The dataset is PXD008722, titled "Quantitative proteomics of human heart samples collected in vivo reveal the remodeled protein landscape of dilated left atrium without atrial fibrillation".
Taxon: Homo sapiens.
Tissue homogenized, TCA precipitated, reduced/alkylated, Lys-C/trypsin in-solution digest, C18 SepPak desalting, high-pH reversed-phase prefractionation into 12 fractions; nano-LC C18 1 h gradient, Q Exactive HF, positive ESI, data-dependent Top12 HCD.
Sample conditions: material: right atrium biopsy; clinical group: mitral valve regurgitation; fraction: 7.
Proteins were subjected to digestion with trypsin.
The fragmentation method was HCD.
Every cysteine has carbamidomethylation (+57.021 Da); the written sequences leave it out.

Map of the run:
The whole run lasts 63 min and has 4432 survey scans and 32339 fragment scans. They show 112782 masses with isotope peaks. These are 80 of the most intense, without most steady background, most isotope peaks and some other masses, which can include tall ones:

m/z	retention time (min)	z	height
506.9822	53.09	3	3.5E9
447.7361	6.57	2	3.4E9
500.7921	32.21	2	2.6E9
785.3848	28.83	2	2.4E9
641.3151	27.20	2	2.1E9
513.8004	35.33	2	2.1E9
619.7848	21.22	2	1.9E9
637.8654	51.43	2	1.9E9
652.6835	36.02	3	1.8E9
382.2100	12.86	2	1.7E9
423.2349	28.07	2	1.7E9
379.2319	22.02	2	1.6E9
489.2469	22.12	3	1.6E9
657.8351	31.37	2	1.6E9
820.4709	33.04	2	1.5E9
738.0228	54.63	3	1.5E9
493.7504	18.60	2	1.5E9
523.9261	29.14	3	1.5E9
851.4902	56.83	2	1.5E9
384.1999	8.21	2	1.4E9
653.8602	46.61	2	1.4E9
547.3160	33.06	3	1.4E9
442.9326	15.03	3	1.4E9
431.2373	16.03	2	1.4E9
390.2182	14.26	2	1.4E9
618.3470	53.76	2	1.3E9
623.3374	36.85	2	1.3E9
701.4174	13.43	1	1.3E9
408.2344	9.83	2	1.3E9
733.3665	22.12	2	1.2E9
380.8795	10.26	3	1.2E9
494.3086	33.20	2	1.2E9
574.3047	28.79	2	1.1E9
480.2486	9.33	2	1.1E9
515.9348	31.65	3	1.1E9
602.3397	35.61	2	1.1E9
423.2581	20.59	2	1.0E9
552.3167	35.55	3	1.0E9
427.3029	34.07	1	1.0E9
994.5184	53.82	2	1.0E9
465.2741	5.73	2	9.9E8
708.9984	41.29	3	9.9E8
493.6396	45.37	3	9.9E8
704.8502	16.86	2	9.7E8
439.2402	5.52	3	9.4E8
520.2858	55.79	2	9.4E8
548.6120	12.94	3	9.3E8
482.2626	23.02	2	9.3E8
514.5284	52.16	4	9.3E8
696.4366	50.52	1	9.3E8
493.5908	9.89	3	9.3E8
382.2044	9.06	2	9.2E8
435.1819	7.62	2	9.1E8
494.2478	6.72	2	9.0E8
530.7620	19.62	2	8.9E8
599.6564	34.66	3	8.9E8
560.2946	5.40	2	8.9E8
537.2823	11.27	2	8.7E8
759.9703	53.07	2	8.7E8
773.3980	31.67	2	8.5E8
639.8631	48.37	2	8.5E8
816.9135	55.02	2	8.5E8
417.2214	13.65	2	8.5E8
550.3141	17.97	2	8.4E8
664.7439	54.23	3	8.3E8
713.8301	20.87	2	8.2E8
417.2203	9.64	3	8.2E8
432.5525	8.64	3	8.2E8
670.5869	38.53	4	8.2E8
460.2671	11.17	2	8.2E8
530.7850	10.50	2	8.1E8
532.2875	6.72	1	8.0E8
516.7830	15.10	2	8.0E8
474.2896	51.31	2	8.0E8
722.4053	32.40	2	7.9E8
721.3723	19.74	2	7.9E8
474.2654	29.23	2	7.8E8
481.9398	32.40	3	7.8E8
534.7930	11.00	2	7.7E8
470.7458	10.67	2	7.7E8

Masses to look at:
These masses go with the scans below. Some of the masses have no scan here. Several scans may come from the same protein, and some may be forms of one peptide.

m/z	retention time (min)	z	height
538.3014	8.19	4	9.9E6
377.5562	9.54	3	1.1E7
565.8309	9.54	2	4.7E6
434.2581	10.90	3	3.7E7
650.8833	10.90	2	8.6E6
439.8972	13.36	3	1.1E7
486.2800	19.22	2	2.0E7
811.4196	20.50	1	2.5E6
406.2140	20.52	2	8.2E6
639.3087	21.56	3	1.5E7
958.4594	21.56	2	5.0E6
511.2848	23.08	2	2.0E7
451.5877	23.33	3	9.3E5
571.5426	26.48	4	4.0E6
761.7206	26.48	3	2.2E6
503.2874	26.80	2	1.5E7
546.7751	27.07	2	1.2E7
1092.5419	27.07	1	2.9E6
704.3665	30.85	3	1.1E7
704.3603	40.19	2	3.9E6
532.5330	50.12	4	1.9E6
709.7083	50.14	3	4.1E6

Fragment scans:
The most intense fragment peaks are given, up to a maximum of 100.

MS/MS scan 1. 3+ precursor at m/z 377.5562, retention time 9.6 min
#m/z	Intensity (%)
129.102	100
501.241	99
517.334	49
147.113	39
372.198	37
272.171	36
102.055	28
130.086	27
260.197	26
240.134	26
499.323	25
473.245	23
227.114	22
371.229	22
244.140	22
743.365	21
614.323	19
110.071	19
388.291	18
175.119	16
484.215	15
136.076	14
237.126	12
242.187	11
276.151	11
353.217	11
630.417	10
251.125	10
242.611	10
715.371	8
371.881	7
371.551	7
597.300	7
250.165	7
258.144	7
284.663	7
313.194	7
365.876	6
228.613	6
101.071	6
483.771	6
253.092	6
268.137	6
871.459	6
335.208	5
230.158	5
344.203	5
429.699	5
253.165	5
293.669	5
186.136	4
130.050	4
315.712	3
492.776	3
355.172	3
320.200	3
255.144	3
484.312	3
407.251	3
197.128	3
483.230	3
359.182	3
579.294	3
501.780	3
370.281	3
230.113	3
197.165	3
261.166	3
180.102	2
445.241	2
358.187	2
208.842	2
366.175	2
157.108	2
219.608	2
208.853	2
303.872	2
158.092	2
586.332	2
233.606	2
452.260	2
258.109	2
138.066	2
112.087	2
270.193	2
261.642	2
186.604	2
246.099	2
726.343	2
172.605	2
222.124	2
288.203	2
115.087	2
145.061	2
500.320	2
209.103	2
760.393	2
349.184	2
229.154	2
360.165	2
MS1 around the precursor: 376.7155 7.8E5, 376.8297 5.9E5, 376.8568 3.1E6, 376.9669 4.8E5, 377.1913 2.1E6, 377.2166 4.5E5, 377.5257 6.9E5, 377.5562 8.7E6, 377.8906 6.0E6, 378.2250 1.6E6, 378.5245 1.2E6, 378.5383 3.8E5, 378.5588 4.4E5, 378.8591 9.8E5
Interpreted peaks:
imm(Q): 101.07
imm(E): 102.06
imm(R-NH3): 112.09
y1-H2O: 129.10
y1-NH3: 130.09
y1: 147.11
y3-NH3++: 186.14
b3++: 186.60
b2-NH3: 227.11
internal-QE-CO: 230.11
internal-EK-H2O: 240.13
y2-H2O: 242.19
b4-NH3++: 242.61
b2: 244.14
y4-H2O++: 250.17
b4++: 251.13
internal-QE: 258.11
internal-EK: 258.14
y2: 260.20
y5++: 315.71
a3: 344.20
b3-NH3: 355.17
y3-H2O: 370.28
y6-H2O++: 371.23
parent-H2O+++: 371.55
parent-NH3+++: 371.88
b3: 372.20
y3: 388.29
a4: 473.25
b4-H2O: 483.23
b8-H2O++: 483.77
b4-NH3: 484.22
internal-LEKL: 484.31
b8++: 492.78
y4-H2O: 499.32
b4: 501.24
y4: 517.33
a5: 586.33
b5-NH3: 597.30
b5: 614.32
y5: 630.42
a6: 715.37
b6-NH3: 726.34
b6: 743.37
b7: 871.46
Candidate: SRQELEKLK
ID confidence: secure, 99%
Source protein: Myosin-11 (MYH11, P35749)

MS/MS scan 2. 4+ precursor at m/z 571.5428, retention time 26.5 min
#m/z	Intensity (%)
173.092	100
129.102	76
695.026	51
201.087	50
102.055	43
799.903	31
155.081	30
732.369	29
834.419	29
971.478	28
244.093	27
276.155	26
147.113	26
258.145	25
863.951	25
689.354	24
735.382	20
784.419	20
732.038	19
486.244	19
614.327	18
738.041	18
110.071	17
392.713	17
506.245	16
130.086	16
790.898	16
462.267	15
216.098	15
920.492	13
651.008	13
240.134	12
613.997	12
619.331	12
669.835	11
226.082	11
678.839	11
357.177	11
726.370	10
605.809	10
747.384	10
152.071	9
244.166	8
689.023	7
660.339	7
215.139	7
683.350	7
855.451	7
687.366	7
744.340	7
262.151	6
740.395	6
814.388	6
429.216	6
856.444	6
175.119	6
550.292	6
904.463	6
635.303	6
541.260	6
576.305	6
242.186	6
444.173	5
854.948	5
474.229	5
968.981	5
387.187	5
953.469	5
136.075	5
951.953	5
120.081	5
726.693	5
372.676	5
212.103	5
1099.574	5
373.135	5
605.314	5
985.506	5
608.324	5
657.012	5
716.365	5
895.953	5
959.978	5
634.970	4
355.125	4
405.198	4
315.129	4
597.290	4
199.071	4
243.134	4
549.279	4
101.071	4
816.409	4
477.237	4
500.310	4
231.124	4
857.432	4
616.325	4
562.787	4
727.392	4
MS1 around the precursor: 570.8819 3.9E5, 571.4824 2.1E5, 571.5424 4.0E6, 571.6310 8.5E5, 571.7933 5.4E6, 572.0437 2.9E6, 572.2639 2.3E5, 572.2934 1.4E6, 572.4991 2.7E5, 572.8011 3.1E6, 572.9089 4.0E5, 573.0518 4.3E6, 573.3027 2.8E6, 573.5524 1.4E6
Interpreted peaks:
imm(Q): 101.07
imm(E): 102.06
imm(H): 110.07
y1-H2O: 129.10
y1-NH3: 130.09
y1: 147.11
a2: 173.09
b2: 201.09
internal-LT: 215.14
internal-SQ: 216.10
internal-EN-H2O: 226.08
internal-LK: 242.19
internal-EL: 243.13
internal-EN: 244.09
y2-H2O: 258.15
y2: 276.16
b3: 315.13
internal-ENE-H2O: 355.13
internal-NEL: 357.18
internal-ENE: 373.14
y3-H2O: 387.19
y3: 405.20
b4: 444.17
y8-H2O++: 477.24
y8++: 486.24
y4: 506.25
y9++: 550.29
y14+++: 576.31
y10-H2O++: 605.31
y10-NH3++: 605.81
y15+++: 614.00
y15+++ isotope: 614.33
y5: 619.33
y16+++: 657.01
y11-H2O++: 669.84
y11++: 678.84
y17+++: 695.03
b12-H2O++: 716.37
y12++: 735.38
y18+++: 738.04
y6: 747.38
y13-H2O++: 790.90
y13++: 799.90
b7: 814.39
y7-H2O: 816.41
y7: 834.42
y14-H2O++: 854.95
y14-H2O++ isotope: 855.45
y14++: 863.95
y15++: 920.49
y8-H2O: 953.47
y8: 971.48
y9: 1099.57
Candidate: AENELKELEQKHSQLTEEK
ID confidence: secure, 99%
Source protein: Myosin-11 (MYH11, P35749)

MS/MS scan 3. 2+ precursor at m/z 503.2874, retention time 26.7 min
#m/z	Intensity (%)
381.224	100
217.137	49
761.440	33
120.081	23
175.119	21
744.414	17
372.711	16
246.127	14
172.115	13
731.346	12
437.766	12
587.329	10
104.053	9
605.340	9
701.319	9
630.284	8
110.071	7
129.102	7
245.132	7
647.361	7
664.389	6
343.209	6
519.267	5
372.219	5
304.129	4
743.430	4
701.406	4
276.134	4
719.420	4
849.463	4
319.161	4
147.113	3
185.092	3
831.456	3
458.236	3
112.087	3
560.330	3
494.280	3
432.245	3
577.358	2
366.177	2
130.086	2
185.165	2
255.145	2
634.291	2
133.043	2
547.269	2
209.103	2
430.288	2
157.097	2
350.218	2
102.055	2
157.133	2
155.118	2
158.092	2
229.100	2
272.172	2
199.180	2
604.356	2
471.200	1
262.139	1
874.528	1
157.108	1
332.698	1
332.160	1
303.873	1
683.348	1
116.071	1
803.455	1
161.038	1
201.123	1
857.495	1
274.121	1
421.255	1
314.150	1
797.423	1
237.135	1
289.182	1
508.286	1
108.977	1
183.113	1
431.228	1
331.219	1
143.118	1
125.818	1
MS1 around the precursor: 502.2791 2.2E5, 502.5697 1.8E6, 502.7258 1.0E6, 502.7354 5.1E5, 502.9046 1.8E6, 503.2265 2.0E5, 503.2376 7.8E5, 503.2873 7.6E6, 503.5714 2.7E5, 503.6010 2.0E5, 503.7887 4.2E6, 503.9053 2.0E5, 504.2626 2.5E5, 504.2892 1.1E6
Interpreted peaks:
imm(M): 104.05
imm(R-NH3): 112.09
imm(F): 120.08
internal-PS-CO: 157.10
y1-H2O: 157.11
y1-NH3: 158.09
y1: 175.12
internal-PS: 185.09
a2: 217.14
b2: 245.13
y4++: 289.18
internal-PSF-H2O: 314.15
y2: 331.22
internal-PSF: 332.16
y5++: 332.70
y6-H2O++: 372.22
y6-NH3++: 372.71
y6++: 381.22
y3: 430.29
internal-PSFV: 431.23
y7++: 437.77
parent-H2O++: 494.28
y4-NH3: 560.33
y4: 577.36
internal-PSFVR: 587.33
y5-NH3: 647.36
y5: 664.39
y6-H2O: 743.43
y6-NH3: 744.41
y6: 761.44
a7: 803.46
b7: 831.46
y7-NH3: 857.50
y7: 874.53
Candidate: MLPSFVRR
ID confidence: secure, 99%
Source protein: Hexokinase-1 (HK1, P19367)

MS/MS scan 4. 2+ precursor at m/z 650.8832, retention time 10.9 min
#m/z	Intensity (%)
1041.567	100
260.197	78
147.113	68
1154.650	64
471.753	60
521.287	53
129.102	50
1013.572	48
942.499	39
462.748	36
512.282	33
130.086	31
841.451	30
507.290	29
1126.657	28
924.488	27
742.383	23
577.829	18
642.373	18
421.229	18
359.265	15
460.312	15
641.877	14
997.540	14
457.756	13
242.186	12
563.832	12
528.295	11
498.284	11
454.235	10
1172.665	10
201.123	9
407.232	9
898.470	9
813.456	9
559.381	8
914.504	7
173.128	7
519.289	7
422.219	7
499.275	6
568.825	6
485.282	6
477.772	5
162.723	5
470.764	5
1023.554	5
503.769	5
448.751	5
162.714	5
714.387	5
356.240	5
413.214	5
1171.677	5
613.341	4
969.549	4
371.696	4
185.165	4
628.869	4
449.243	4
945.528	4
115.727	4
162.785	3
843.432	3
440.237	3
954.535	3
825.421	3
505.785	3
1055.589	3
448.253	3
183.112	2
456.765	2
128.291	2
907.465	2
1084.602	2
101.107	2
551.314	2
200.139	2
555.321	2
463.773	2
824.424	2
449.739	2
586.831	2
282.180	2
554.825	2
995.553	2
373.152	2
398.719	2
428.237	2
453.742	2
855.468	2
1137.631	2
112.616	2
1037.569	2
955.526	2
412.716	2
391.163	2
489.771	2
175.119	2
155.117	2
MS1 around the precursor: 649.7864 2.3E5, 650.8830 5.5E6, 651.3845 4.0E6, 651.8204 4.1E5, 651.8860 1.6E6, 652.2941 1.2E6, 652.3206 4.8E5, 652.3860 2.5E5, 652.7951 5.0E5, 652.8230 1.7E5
Interpreted peaks:
imm(K): 101.11
y1-H2O: 129.10
y1-NH3: 130.09
y1: 147.11
internal-VT-CO: 173.13
b2-NH3: 183.11
b2: 200.14
internal-VT: 201.12
y2-H2O: 242.19
y2: 260.20
b3: 356.24
y3: 359.27
b6++: 371.70
b7-NH3++: 412.72
b7++: 421.23
y4: 460.31
b8-H2O++: 462.75
b8++: 471.75
b4: 485.28
b9-H2O++: 512.28
b9++: 521.29
y9++: 551.31
y5: 559.38
b10-H2O++: 568.83
b10++: 577.83
b5: 613.34
parent-H2O++: 641.88
parent-NH3++: 642.37
a6: 714.39
b6: 742.38
a7: 813.46
b7-NH3: 824.42
b7: 841.45
a8: 914.50
b8-H2O: 924.49
b8: 942.50
y8: 945.53
a9: 1013.57
b9-H2O: 1023.55
b9: 1041.57
y9-NH3: 1084.60
a10: 1126.66
b10-NH3: 1137.63
b10: 1154.65
Candidate: AKREQEVTVLK
ID confidence: secure, 99%
Source protein: Myosin-11 (MYH11, P35749)

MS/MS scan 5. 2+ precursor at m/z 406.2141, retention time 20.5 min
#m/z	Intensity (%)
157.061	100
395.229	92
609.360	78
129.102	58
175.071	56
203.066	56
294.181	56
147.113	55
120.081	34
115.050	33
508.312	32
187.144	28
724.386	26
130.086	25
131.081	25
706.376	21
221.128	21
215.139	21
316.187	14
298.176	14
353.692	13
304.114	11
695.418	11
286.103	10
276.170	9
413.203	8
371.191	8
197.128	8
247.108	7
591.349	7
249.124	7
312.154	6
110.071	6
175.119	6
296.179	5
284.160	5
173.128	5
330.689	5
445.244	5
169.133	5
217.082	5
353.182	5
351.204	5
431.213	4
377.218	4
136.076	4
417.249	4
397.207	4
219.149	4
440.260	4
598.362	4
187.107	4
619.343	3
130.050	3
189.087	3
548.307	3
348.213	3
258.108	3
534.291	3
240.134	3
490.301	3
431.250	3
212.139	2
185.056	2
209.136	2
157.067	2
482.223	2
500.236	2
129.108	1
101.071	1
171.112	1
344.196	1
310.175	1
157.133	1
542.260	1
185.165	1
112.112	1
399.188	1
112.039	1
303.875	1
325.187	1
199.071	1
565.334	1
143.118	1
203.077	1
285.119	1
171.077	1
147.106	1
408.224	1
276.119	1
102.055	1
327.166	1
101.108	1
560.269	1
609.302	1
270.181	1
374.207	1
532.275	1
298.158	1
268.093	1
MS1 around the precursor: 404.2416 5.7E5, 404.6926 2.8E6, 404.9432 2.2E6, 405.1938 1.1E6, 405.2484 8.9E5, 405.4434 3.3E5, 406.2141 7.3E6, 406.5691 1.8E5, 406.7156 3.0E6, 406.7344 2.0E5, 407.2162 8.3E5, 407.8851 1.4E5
Interpreted peaks:
imm(K): 101.11
imm(F): 120.08
y1-H2O: 129.10
y1-NH3: 130.09
y1: 147.11
a2: 175.07
b2-H2O: 185.06
internal-TI-CO: 187.14
internal-DT-CO: 189.09
internal-TI-H2O: 197.13
internal-DT-H2O: 199.07
b2: 203.07
internal-TI: 215.14
internal-DT: 217.08
internal-TF-CO: 221.13
internal-TF: 249.12
a3: 276.12
y2-H2O: 276.17
b3-H2O: 286.10
y2: 294.18
y5-H2O++: 296.18
internal-TIT-H2O: 298.18
b3: 304.11
internal-TIT: 316.19
y6-H2O++: 353.69
y3-H2O: 377.22
y3: 395.23
parent-H2O++: 397.21
b4-H2O: 399.19
internal-DTIT: 431.21
y4-H2O: 490.30
b5-H2O: 500.24
y4: 508.31
y5-H2O: 591.35
y5: 609.36
y6-H2O: 706.38
y6: 724.39
Candidate: SDTITFK
ID confidence: secure, 99%
Source protein: Carnitine O-palmitoyltransferase 2, mitochondrial (CPT2, P23786)

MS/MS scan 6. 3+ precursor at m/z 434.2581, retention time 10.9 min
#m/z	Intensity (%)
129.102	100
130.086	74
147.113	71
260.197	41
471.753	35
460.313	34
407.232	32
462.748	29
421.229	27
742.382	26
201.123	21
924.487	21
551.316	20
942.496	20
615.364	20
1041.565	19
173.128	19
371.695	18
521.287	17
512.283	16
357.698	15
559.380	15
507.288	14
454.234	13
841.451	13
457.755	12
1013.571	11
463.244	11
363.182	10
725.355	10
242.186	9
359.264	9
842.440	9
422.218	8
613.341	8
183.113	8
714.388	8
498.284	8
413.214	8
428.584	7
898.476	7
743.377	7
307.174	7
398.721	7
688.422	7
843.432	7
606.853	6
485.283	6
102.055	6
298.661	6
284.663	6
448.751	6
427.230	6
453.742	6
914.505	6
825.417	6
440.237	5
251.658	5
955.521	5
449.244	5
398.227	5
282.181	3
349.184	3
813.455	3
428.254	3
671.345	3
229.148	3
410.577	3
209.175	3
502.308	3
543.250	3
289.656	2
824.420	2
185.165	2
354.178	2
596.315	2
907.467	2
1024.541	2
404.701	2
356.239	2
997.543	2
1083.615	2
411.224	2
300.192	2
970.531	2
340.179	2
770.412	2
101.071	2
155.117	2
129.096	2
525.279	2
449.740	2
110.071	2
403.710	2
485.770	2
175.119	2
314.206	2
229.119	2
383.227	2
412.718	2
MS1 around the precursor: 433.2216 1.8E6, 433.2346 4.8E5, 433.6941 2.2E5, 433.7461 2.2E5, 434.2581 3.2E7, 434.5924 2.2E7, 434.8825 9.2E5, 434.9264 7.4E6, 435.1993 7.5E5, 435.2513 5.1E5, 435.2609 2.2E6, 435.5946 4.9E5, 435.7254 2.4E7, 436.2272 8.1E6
The same neutral mass as scan 4, at another charge and at about the same time. The peaks in common include that scan's b9, b9++, y1, y2, y3, y4, y5 and y9++.
Interpreted peaks:
imm(Q): 101.07
imm(E): 102.06
y1-H2O: 129.10
y1-NH3: 130.09
y1: 147.11
internal-VT-CO: 173.13
b2-NH3: 183.11
internal-VT: 201.12
internal-EV: 229.12
y2-H2O: 242.19
y2: 260.20
internal-VTV-H2O: 282.18
b5-NH3++: 298.66
internal-VTV: 300.19
b5++: 307.17
internal-TVL: 314.21
b3: 356.24
y3: 359.26
b6-NH3++: 363.18
b6++: 371.70
y10+++: 410.58
b7-NH3++: 412.72
b7++: 421.23
parent-H2O+++: 428.25
parent-NH3+++: 428.58
y4: 460.31
b8-H2O++: 462.75
b8-NH3++: 463.24
b8++: 471.75
b4: 485.28
b9-H2O++: 512.28
b9++: 521.29
internal-REQE: 543.25
y9++: 551.32
y5: 559.38
b5-NH3: 596.32
y10-NH3++: 606.85
b5: 613.34
y10++: 615.36
y6: 688.42
a6: 714.39
b6-NH3: 725.36
b6: 742.38
a7: 813.46
b7-NH3: 824.42
b7: 841.45
a8: 914.51
b8-H2O: 924.49
b8: 942.50
a9: 1013.57
b9-NH3: 1024.54
b9: 1041.57
y9-H2O: 1083.62
Candidate: AKREQEVTVLK
ID confidence: secure, 99%
Source protein: Myosin-11 (MYH11, P35749)

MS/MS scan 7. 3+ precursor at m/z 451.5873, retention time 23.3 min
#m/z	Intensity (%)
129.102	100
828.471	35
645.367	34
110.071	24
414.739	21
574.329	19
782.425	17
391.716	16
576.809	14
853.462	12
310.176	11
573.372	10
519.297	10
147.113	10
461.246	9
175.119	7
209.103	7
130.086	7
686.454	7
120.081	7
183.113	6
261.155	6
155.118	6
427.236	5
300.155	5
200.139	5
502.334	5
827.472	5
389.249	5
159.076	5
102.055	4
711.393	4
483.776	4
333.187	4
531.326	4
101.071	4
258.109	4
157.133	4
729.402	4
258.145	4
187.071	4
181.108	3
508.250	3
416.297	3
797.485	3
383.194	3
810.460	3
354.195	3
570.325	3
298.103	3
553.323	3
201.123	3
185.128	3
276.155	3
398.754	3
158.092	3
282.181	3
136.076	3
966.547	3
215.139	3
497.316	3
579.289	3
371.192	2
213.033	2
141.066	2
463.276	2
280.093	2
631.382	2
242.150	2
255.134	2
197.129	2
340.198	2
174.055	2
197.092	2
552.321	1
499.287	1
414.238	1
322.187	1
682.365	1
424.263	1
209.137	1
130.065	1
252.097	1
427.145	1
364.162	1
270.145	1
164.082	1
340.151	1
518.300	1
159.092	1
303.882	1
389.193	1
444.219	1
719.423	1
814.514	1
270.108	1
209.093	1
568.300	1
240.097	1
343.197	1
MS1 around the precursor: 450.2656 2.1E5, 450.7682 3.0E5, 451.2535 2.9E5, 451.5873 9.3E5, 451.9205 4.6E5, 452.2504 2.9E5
Interpreted peaks:
imm(Q): 101.07
y1-H2O: 129.10
y1-NH3: 130.09
imm(Y): 136.08
y1: 147.11
b2-NH3: 183.11
b2: 200.14
y2: 310.18
y8++: 483.78
y9++: 519.30
y10-NH3++: 568.30
y10++: 576.81
y8: 966.55
Candidate: AKDAGQRTTIYK isolated at M+1
ID confidence: uncertain, 50%
Source protein: Proliferation-associated protein 2G4 (PA2G4, Q9UQ80), if the peptide is right

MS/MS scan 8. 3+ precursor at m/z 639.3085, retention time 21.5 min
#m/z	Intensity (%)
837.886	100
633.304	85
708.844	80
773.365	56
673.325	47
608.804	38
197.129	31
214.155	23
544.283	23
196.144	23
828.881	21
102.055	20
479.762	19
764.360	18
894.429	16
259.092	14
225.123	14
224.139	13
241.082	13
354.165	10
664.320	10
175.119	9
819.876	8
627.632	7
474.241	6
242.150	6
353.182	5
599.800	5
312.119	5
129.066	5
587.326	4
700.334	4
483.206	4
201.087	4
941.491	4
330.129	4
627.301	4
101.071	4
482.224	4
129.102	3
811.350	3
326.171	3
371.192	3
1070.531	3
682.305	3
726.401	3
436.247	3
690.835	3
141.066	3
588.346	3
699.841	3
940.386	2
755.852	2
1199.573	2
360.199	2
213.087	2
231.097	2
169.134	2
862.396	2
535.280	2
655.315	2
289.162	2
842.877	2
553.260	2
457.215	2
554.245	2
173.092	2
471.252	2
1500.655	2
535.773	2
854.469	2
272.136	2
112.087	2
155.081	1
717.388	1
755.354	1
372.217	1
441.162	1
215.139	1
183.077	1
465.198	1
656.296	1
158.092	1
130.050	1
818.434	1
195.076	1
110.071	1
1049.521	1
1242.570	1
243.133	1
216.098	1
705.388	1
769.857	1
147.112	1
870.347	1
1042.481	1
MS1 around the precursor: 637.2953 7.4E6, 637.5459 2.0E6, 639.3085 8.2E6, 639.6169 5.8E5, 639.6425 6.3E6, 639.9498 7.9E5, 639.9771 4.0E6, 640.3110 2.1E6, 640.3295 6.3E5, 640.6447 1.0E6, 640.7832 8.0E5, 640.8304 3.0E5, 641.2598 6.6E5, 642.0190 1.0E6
Interpreted peaks:
a1: 101.07
imm(E): 102.06
imm(R-NH3): 112.09
y1-NH3: 158.09
internal-EA-CO: 173.09
y1: 175.12
internal-EA-H2O: 183.08
internal-EA: 201.09
a2: 214.16
internal-LE-CO: 215.14
internal-SQ: 216.10
b2-H2O: 224.14
b2-NH3: 225.12
internal-EE-CO: 231.10
internal-EE-H2O: 241.08
b2: 242.15
internal-LE: 243.13
internal-EE: 259.09
y2-NH3: 272.14
y2: 289.16
internal-EEA-H2O: 312.12
internal-EEA: 330.13
b3-H2O: 353.18
b3-NH3: 354.17
y3: 360.20
b3: 371.19
y6++: 372.22
y7++: 436.25
y4-NH3: 457.22
y8-NH3++: 471.25
y4: 474.24
y8++: 479.76
b4-H2O: 482.22
b4-NH3: 483.21
y9-H2O++: 535.28
y9-NH3++: 535.77
y9++: 544.28
b5-H2O: 553.26
b5-NH3: 554.25
y5: 587.33
y10-H2O++: 599.80
y10++: 608.80
parent-H2O+++: 633.30
b11-H2O++: 656.30
y11-H2O++: 664.32
y11++: 673.33
b6-H2O: 682.31
y12-H2O++: 699.84
y12-NH3++: 700.33
y12++: 708.84
y6-NH3: 726.40
y13-H2O++: 764.36
b13-H2O++: 769.86
y13++: 773.37
b7-H2O: 811.35
y14-H2O++: 828.88
y14++: 837.89
b15-H2O++: 862.40
y15++: 894.43
b8-H2O: 940.39
y8-NH3: 941.49
y9-NH3: 1070.53
y10-NH3: 1199.57
Candidate: QLEEAEEESQRINANR
ID confidence: secure, 99%
Source protein: Myosin-11 (MYH11, P35749)

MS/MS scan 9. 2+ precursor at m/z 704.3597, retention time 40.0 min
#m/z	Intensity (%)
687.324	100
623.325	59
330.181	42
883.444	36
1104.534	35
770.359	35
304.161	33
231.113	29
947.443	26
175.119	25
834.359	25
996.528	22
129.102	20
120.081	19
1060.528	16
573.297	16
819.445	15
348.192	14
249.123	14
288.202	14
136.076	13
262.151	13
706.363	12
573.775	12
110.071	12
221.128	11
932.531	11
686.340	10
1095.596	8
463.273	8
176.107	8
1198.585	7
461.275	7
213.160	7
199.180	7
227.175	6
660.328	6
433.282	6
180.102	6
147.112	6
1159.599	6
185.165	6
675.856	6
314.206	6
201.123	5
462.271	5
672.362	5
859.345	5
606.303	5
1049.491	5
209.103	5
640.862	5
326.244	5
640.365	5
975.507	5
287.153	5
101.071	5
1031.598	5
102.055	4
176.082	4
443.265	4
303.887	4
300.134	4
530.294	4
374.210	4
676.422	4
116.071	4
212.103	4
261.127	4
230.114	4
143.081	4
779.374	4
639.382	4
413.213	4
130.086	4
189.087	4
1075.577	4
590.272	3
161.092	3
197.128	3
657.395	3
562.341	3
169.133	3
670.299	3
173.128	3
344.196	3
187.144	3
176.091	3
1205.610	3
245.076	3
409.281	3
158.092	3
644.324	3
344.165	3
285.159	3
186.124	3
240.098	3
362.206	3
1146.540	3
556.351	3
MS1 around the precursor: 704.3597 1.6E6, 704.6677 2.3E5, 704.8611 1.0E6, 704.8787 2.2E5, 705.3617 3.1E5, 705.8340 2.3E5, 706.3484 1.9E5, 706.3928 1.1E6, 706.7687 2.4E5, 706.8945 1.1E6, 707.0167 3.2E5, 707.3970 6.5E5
Interpreted peaks:
imm(F): 120.08
y1-NH3: 158.09
y1: 175.12
a2: 221.13
b2-H2O: 231.11
b2: 249.12
internal-TVL: 314.21
internal-VLL: 326.24
b3-H2O: 330.18
y6++: 344.17
b3: 348.19
internal-LLM(ox): 374.21
a4: 433.28
b4-H2O: 443.27
b4: 461.28
b5-H2O: 556.35
y5: 590.27
y6-CH4SO: 623.33
b6-CH4SO: 657.40
y6-NH3: 670.30
parent-CH4SO++: 672.36
y6: 687.32
y7-CH4SO: 770.36
y7: 834.36
y8-CH4SO: 883.44
y8: 947.44
y9-CH4SO: 996.53
y9: 1060.53
y10-CH4SO: 1095.60
y10: 1159.60
Candidate: FTVLLM(ox)PNGPM(ox)R
ID confidence: secure, 99%
Source protein: Proliferation-associated protein 2G4 (PA2G4, Q9UQ80)

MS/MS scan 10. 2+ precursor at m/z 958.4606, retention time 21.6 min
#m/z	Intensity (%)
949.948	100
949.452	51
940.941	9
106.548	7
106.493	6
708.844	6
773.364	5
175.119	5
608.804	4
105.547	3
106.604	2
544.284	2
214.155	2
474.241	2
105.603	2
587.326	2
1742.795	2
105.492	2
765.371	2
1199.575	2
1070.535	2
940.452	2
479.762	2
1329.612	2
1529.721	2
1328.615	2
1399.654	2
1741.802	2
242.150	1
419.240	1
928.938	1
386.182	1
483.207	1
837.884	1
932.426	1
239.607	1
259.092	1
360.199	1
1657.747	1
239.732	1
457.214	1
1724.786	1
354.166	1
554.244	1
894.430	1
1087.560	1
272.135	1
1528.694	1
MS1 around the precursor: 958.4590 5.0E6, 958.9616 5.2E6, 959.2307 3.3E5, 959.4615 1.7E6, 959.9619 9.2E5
The same neutral mass as scan 8, at another charge and at about the same time. Shared peaks include scan 8's y5, y8++, y9++, y10++, y12++, y13++, y14++ and y15++.
Interpreted peaks:
y1: 175.12
a2: 214.16
b2: 242.15
internal-EE: 259.09
y2-NH3: 272.14
b3-NH3: 354.17
y3: 360.20
y4-NH3: 457.21
y4: 474.24
y8++: 479.76
b4-NH3: 483.21
y9++: 544.28
b5-NH3: 554.24
y5: 587.33
y10++: 608.80
y12++: 708.84
y13++: 773.36
y14++: 837.88
y15++: 894.43
parent-H2O++: 949.45
parent-NH3++: 949.95
y9-NH3: 1070.54
y9: 1087.56
y10-NH3: 1199.58
y11-NH3: 1328.62
y11-NH3 isotope: 1329.61
y12-NH3: 1399.65
y13-NH3: 1528.69
y14-NH3: 1657.75
b15: 1741.80
b15 isotope: 1742.80
Candidate: QLEEAEEESQRINANR
ID confidence: secure, 99%
Source protein: Myosin-11 (MYH11, P35749)

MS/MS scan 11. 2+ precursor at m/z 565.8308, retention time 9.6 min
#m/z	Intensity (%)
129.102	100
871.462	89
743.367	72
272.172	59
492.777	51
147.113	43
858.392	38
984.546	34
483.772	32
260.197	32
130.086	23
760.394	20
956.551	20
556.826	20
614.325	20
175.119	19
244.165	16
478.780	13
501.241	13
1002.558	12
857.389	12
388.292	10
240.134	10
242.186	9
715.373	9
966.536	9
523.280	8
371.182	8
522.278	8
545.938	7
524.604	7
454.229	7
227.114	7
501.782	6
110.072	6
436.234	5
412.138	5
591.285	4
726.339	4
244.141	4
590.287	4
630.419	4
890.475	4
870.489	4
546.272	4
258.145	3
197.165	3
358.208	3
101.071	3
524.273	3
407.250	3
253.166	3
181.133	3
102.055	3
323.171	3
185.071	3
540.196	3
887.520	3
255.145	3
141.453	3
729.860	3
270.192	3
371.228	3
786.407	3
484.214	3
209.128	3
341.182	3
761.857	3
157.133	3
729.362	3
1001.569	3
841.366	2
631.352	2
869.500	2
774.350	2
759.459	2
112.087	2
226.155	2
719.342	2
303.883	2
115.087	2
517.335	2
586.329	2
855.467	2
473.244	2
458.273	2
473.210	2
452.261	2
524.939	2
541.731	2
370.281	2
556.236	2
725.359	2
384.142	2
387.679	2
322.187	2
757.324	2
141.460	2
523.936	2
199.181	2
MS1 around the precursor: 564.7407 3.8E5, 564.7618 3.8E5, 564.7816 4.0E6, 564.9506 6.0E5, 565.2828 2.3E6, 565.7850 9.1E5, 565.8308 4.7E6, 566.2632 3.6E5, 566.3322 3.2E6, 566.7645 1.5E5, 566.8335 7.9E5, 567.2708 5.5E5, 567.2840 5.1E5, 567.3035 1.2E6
The same neutral mass as scan 1, in a different charge state and at about the same time. Recurring here: scan 1's b6, b7, b8++, y1, y2, y3, y4 and y5.
Interpreted peaks:
imm(Q): 101.07
imm(E): 102.06
imm(R-NH3): 112.09
y1-H2O: 129.10
y1-NH3: 130.09
y1: 147.11
b2-NH3: 227.11
internal-EK-H2O: 240.13
y2-H2O: 242.19
b2: 244.14
internal-EK: 258.15
y2: 260.20
y3-H2O: 370.28
y6-H2O++: 371.23
y3: 388.29
b7++: 436.23
a4: 473.24
b8-H2O++: 483.77
b4-NH3: 484.21
b8++: 492.78
b4: 501.24
y4: 517.34
parent-H2O++: 556.83
a5: 586.33
b5: 614.33
y5: 630.42
a6: 715.37
b6-H2O: 725.36
b6-NH3: 726.34
b6: 743.37
y6: 759.46
y7-H2O: 869.50
y7-NH3: 870.49
b7: 871.46
y7: 887.52
a8: 956.55
b8-H2O: 966.54
b8: 984.55
Candidate: SRQELEKLK
ID confidence: secure, 99%
Source protein: Myosin-11 (MYH11, P35749)

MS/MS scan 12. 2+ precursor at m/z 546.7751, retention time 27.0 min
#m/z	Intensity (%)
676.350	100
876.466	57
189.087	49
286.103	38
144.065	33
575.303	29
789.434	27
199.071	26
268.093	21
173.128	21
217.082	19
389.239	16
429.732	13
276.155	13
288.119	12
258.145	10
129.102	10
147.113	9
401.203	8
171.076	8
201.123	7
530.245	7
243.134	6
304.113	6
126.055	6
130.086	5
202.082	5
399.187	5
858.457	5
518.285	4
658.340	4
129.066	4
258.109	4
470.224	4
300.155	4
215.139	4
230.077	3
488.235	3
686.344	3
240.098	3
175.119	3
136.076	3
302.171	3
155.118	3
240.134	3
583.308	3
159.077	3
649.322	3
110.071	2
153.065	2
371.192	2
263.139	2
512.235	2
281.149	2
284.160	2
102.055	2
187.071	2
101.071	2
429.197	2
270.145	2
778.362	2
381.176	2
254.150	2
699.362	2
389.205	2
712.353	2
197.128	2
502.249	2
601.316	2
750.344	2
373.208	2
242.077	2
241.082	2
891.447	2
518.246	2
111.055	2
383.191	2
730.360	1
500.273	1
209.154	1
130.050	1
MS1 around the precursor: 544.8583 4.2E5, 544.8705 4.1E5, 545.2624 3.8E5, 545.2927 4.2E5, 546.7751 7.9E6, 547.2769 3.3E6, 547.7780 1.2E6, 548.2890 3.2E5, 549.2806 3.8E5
Interpreted peaks:
imm(E): 102.06
y1-H2O: 129.10
y1-NH3: 130.09
y1: 147.11
internal-TG: 159.08
internal-SI-CO: 173.13
internal-GE: 187.07
a2: 189.09
internal-IT-H2O: 197.13
b2-H2O: 199.07
internal-SI: 201.12
internal-IT: 215.14
b2: 217.08
internal-EL: 243.13
y2-H2O: 258.15
y2: 276.16
internal-TSI-H2O: 284.16
b3-H2O: 286.10
internal-TGE: 288.12
internal-GEL: 300.16
internal-TSI: 302.17
b3: 304.11
y3: 389.24
b4-H2O: 399.19
internal-ITGE: 401.20
internal-GELE: 429.20
y8-H2O++: 429.73
y4-H2O: 500.27
b5: 518.25
y4: 518.29
y5: 575.30
y6-H2O: 658.34
y6: 676.35
y7: 789.43
y8-H2O: 858.46
y8: 876.47
Candidate: DTSITGELEK
ID confidence: secure, 99%
Source protein: Myosin-11 (MYH11, P35749)

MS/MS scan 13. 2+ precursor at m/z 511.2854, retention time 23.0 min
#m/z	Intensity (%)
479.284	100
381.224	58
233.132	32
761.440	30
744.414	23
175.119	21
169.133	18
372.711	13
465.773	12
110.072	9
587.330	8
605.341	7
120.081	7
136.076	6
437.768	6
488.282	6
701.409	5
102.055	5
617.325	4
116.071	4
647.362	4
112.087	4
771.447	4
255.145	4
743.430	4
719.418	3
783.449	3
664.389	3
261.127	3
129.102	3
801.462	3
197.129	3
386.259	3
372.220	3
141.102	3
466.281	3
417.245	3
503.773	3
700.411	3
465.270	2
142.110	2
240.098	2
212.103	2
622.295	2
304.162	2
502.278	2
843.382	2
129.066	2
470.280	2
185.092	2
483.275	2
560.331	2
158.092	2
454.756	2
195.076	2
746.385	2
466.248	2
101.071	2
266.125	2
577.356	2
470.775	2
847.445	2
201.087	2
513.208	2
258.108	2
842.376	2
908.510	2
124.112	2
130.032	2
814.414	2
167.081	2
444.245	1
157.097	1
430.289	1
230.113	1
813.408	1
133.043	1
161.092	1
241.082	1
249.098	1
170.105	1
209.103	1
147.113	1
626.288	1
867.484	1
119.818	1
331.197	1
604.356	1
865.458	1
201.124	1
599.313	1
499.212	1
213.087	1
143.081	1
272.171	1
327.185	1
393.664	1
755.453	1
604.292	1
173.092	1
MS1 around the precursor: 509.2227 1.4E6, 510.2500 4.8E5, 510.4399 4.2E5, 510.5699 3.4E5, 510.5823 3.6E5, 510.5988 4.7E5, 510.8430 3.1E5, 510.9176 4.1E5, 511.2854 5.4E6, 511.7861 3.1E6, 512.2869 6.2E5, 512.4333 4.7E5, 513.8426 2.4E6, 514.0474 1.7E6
Against scan 3, the neutral mass is about 16.00 Da heavier. The peaks in common include that scan's y1, y3, y4, y5, y6, y6++ and y7++. Moved by the same mass: scan 3's b2 to 261.13, b7 to 847.45.
Interpreted peaks:
imm(R-NH3): 112.09
imm(F): 120.08
internal-PS-CO: 157.10
y1-NH3: 158.09
internal-PS-H2O: 167.08
y1: 175.12
internal-PS: 185.09
b2-CH4SO: 197.13
a2: 233.13
b2: 261.13
y6-H2O++: 372.22
y6-NH3++: 372.71
y6++: 381.22
y3: 430.29
y7++: 437.77
parent-CH4SO++: 479.28
parent-H2O++: 502.28
y4-NH3: 560.33
y4: 577.36
internal-PSFVR: 587.33
y5-NH3: 647.36
y5: 664.39
y6-H2O: 743.43
y6-NH3: 744.41
y6: 761.44
b7-CH4SO: 783.45
b7: 847.45
Candidate: M(ox)LPSFVRR
ID confidence: secure, 99%
Source protein: Hexokinase-1 (HK1, P19367)

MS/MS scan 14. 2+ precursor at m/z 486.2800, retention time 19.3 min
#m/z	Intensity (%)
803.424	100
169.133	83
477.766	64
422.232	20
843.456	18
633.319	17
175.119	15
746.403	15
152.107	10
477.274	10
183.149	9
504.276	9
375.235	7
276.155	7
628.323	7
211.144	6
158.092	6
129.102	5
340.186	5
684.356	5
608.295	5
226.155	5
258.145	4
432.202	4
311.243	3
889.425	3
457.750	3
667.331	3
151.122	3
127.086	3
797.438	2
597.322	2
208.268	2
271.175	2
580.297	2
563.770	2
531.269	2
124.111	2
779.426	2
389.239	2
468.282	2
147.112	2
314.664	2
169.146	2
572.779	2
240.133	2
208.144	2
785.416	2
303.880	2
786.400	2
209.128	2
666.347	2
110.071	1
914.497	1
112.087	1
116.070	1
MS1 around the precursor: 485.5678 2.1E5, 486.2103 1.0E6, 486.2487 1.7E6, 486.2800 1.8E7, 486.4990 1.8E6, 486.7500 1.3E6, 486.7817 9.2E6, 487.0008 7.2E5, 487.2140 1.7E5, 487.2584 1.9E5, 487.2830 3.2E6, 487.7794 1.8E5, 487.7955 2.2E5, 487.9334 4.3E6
Interpreted peaks:
imm(R-NH3): 112.09
y1-NH3: 158.09
y1: 175.12
internal-PL-CO: 183.15
b2-H2O: 208.14
b2-NH3: 209.13
internal-PL: 211.14
b2: 226.16
y2-NH3: 271.18
a3: 311.24
internal-PLE: 340.19
y7++: 422.23
b4: 468.28
parent-H2O++: 477.27
parent-NH3++: 477.77
y4: 504.28
y5: 633.32
b6-H2O: 666.35
b6-NH3: 667.33
b6: 684.36
y6: 746.40
b7-H2O: 779.43
b7: 797.44
y7: 843.46
Candidate: KPLEDTIR
ID confidence: uncertain, 50%
Alternative assignments: PKLEDTIR - outside chance, 25%

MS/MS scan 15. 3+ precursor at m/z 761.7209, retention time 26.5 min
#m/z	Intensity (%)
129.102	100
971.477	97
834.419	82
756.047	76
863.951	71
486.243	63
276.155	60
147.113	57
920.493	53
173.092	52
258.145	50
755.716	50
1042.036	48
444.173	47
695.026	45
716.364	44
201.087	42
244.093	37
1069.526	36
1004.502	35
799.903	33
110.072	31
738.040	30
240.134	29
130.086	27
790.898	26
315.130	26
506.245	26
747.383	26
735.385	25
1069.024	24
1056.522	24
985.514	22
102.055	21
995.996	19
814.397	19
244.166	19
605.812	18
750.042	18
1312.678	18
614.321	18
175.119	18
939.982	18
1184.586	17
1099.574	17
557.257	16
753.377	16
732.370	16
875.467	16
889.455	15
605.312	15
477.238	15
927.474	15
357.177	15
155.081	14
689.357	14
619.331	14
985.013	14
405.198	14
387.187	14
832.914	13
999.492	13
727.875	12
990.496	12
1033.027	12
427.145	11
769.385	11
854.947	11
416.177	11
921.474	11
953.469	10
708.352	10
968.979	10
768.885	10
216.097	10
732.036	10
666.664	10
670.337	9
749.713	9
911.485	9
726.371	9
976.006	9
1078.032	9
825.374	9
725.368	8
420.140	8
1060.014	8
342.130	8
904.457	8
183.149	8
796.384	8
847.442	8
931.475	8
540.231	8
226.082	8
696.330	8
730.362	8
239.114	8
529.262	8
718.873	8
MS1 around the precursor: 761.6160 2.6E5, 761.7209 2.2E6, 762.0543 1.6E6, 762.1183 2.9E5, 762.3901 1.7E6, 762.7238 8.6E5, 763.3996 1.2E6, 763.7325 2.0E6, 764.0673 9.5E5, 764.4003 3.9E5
The same neutral mass as scan 2, in a different charge state and at about the same time. The peaks in common include scan 2's y8++, y9, y12++, y13++, y14++, y15++, y17+++ and y18+++.
Interpreted peaks:
imm(E): 102.06
imm(H): 110.07
y1-H2O: 129.10
y1-NH3: 130.09
y1: 147.11
a2: 173.09
b2: 201.09
internal-SQ: 216.10
internal-EN-H2O: 226.08
internal-EN: 244.09
y2-H2O: 258.15
y2: 276.16
b3: 315.13
internal-NEL: 357.18
y3-H2O: 387.19
y3: 405.20
a4: 416.18
b4-NH3: 427.15
b4: 444.17
y8-H2O++: 477.24
y8++: 486.24
y4: 506.25
a5: 529.26
b5-NH3: 540.23
b5: 557.26
y10-H2O++: 605.31
y10-NH3++: 605.81
y10++: 614.32
y5: 619.33
y17+++: 695.03
b12-H2O++: 716.36
b12++: 725.37
y12-H2O++: 726.37
y6-NH3: 730.36
y12++: 735.39
y18+++: 738.04
y6: 747.38
parent-H2O+++: 755.72
parent-NH3+++: 756.05
b13++: 768.89
b13++ isotope: 769.39
y13-H2O++: 790.90
b7-H2O: 796.38
y13++: 799.90
b7: 814.40
b14++: 832.91
y7: 834.42
y14-H2O++: 854.95
y14++: 863.95
b15++: 889.46
y15-H2O++: 911.49
y15++: 920.49
b8: 927.47
b16-NH3++: 931.48
b16++: 939.98
y8-H2O: 953.47
y8: 971.48
y16-H2O++: 976.01
y16++: 985.01
y16++ isotope: 985.51
b17-NH3++: 996.00
b17++: 1004.50
y17-H2O++: 1033.03
y17++: 1042.04
b9: 1056.52
b18-H2O++: 1060.01
b18++: 1069.02
b18++ isotope: 1069.53
y9: 1099.57
b10: 1184.59
b11: 1312.68
Candidate: AENELKELEQKHSQLTEEK
ID confidence: secure, 99%
Source protein: Myosin-11 (MYH11, P35749)

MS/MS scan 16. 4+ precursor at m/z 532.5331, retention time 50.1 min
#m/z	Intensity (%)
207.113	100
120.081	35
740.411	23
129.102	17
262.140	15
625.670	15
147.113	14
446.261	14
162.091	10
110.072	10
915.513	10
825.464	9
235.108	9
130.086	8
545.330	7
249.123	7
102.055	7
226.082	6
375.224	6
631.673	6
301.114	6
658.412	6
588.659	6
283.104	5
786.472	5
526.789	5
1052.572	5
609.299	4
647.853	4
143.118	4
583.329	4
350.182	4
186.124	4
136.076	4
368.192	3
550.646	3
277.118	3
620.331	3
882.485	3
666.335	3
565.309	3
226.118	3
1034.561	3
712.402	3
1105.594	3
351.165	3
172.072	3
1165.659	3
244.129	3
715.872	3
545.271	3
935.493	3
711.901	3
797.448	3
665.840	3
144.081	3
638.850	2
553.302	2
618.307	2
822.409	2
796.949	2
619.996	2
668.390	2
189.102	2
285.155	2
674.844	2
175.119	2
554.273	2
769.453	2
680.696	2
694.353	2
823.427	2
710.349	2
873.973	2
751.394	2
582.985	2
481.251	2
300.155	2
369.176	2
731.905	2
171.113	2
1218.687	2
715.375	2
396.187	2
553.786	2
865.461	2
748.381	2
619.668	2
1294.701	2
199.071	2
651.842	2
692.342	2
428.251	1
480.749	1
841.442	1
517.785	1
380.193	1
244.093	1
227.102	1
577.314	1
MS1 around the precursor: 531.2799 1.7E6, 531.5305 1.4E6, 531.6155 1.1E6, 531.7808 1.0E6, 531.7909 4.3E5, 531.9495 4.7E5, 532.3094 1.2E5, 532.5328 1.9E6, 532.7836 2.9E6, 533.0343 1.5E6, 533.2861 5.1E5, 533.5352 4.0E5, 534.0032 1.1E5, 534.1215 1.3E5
Interpreted peaks:
imm(E): 102.06
imm(H): 110.07
imm(F): 120.08
y1-H2O: 129.10
y1-NH3: 130.09
internal-GI-CO: 143.12
y1: 147.11
internal-GI: 171.11
internal-NG: 172.07
internal-GK: 186.12
a2: 207.11
internal-EN-H2O: 226.08
b2: 235.11
internal-EN: 244.09
y2-H2O: 244.13
internal-FE-CO: 249.12
y2: 262.14
internal-FE: 277.12
internal-ENG-H2O: 283.10
internal-NGI: 285.16
internal-ALD: 300.16
internal-ENG: 301.11
y3: 375.22
internal-ELH: 380.19
y4-H2O: 428.25
y4: 446.26
y9-H2O++: 517.79
y9++: 526.79
y5: 545.33
y15+++: 550.65
y10++: 583.33
y16+++: 588.66
y17+++: 631.67
y11-H2O++: 638.85
y11++: 647.85
y6: 658.41
y18+++: 680.70
y12++: 711.90
y12++ isotope: 712.40
y13-NH3++: 731.91
y13++: 740.41
y7: 786.47
y14++: 796.95
y14++ isotope: 797.45
y15++: 825.46
y16-NH3++: 873.97
y16++: 882.49
y8: 915.51
y9-H2O: 1034.56
y9: 1052.57
y10: 1165.66
y11: 1294.70
Candidate: SFENGIGKELHEQLVALDK
ID confidence: secure, 99%
Source protein: Carnitine O-palmitoyltransferase 2, mitochondrial (CPT2, P23786)

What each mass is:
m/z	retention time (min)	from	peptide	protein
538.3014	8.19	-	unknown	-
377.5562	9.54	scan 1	SRQELEKLK	MYH11
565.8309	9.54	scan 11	SRQELEKLK	MYH11
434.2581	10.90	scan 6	AKREQEVTVLK	MYH11
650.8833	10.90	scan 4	AKREQEVTVLK	MYH11
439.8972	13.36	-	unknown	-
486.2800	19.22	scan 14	KPLEDTIR (uncertain)	-
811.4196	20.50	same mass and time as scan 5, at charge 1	SDTITFK	CPT2
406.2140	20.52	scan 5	SDTITFK	CPT2
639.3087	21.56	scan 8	QLEEAEEESQRINANR	MYH11
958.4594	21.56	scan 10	QLEEAEEESQRINANR	MYH11
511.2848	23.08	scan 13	M(ox)LPSFVRR	HK1
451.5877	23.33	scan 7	AKDAGQRTTIYK isolated at M+1 (uncertain)	PA2G4, if the peptide is right
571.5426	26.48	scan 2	AENELKELEQKHSQLTEEK	MYH11
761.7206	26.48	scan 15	AENELKELEQKHSQLTEEK	MYH11
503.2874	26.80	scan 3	MLPSFVRR	HK1
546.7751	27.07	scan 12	DTSITGELEK	MYH11
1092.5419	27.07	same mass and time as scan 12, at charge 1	DTSITGELEK	MYH11
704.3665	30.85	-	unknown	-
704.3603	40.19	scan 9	FTVLLM(ox)PNGPM(ox)R	PA2G4
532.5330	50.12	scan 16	SFENGIGKELHEQLVALDK	CPT2
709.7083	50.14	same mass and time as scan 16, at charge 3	SFENGIGKELHEQLVALDK	CPT2

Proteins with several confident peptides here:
- Scans 1, 2, 4, 6, 8, 10, 11, 12 and 15: 5 peptides of Myosin-11 (MYH11, P35749). These scans cover residues 207-216, 871-889, 1049-1057, 1170-1180 and 1885-1900 of its 1972 residues.
- Scans 5 and 16: 2 peptides of Carnitine O-palmitoyltransferase 2, mitochondrial (CPT2, P23786). These scans cover residues 86-104 and 183-189 of its 658 residues.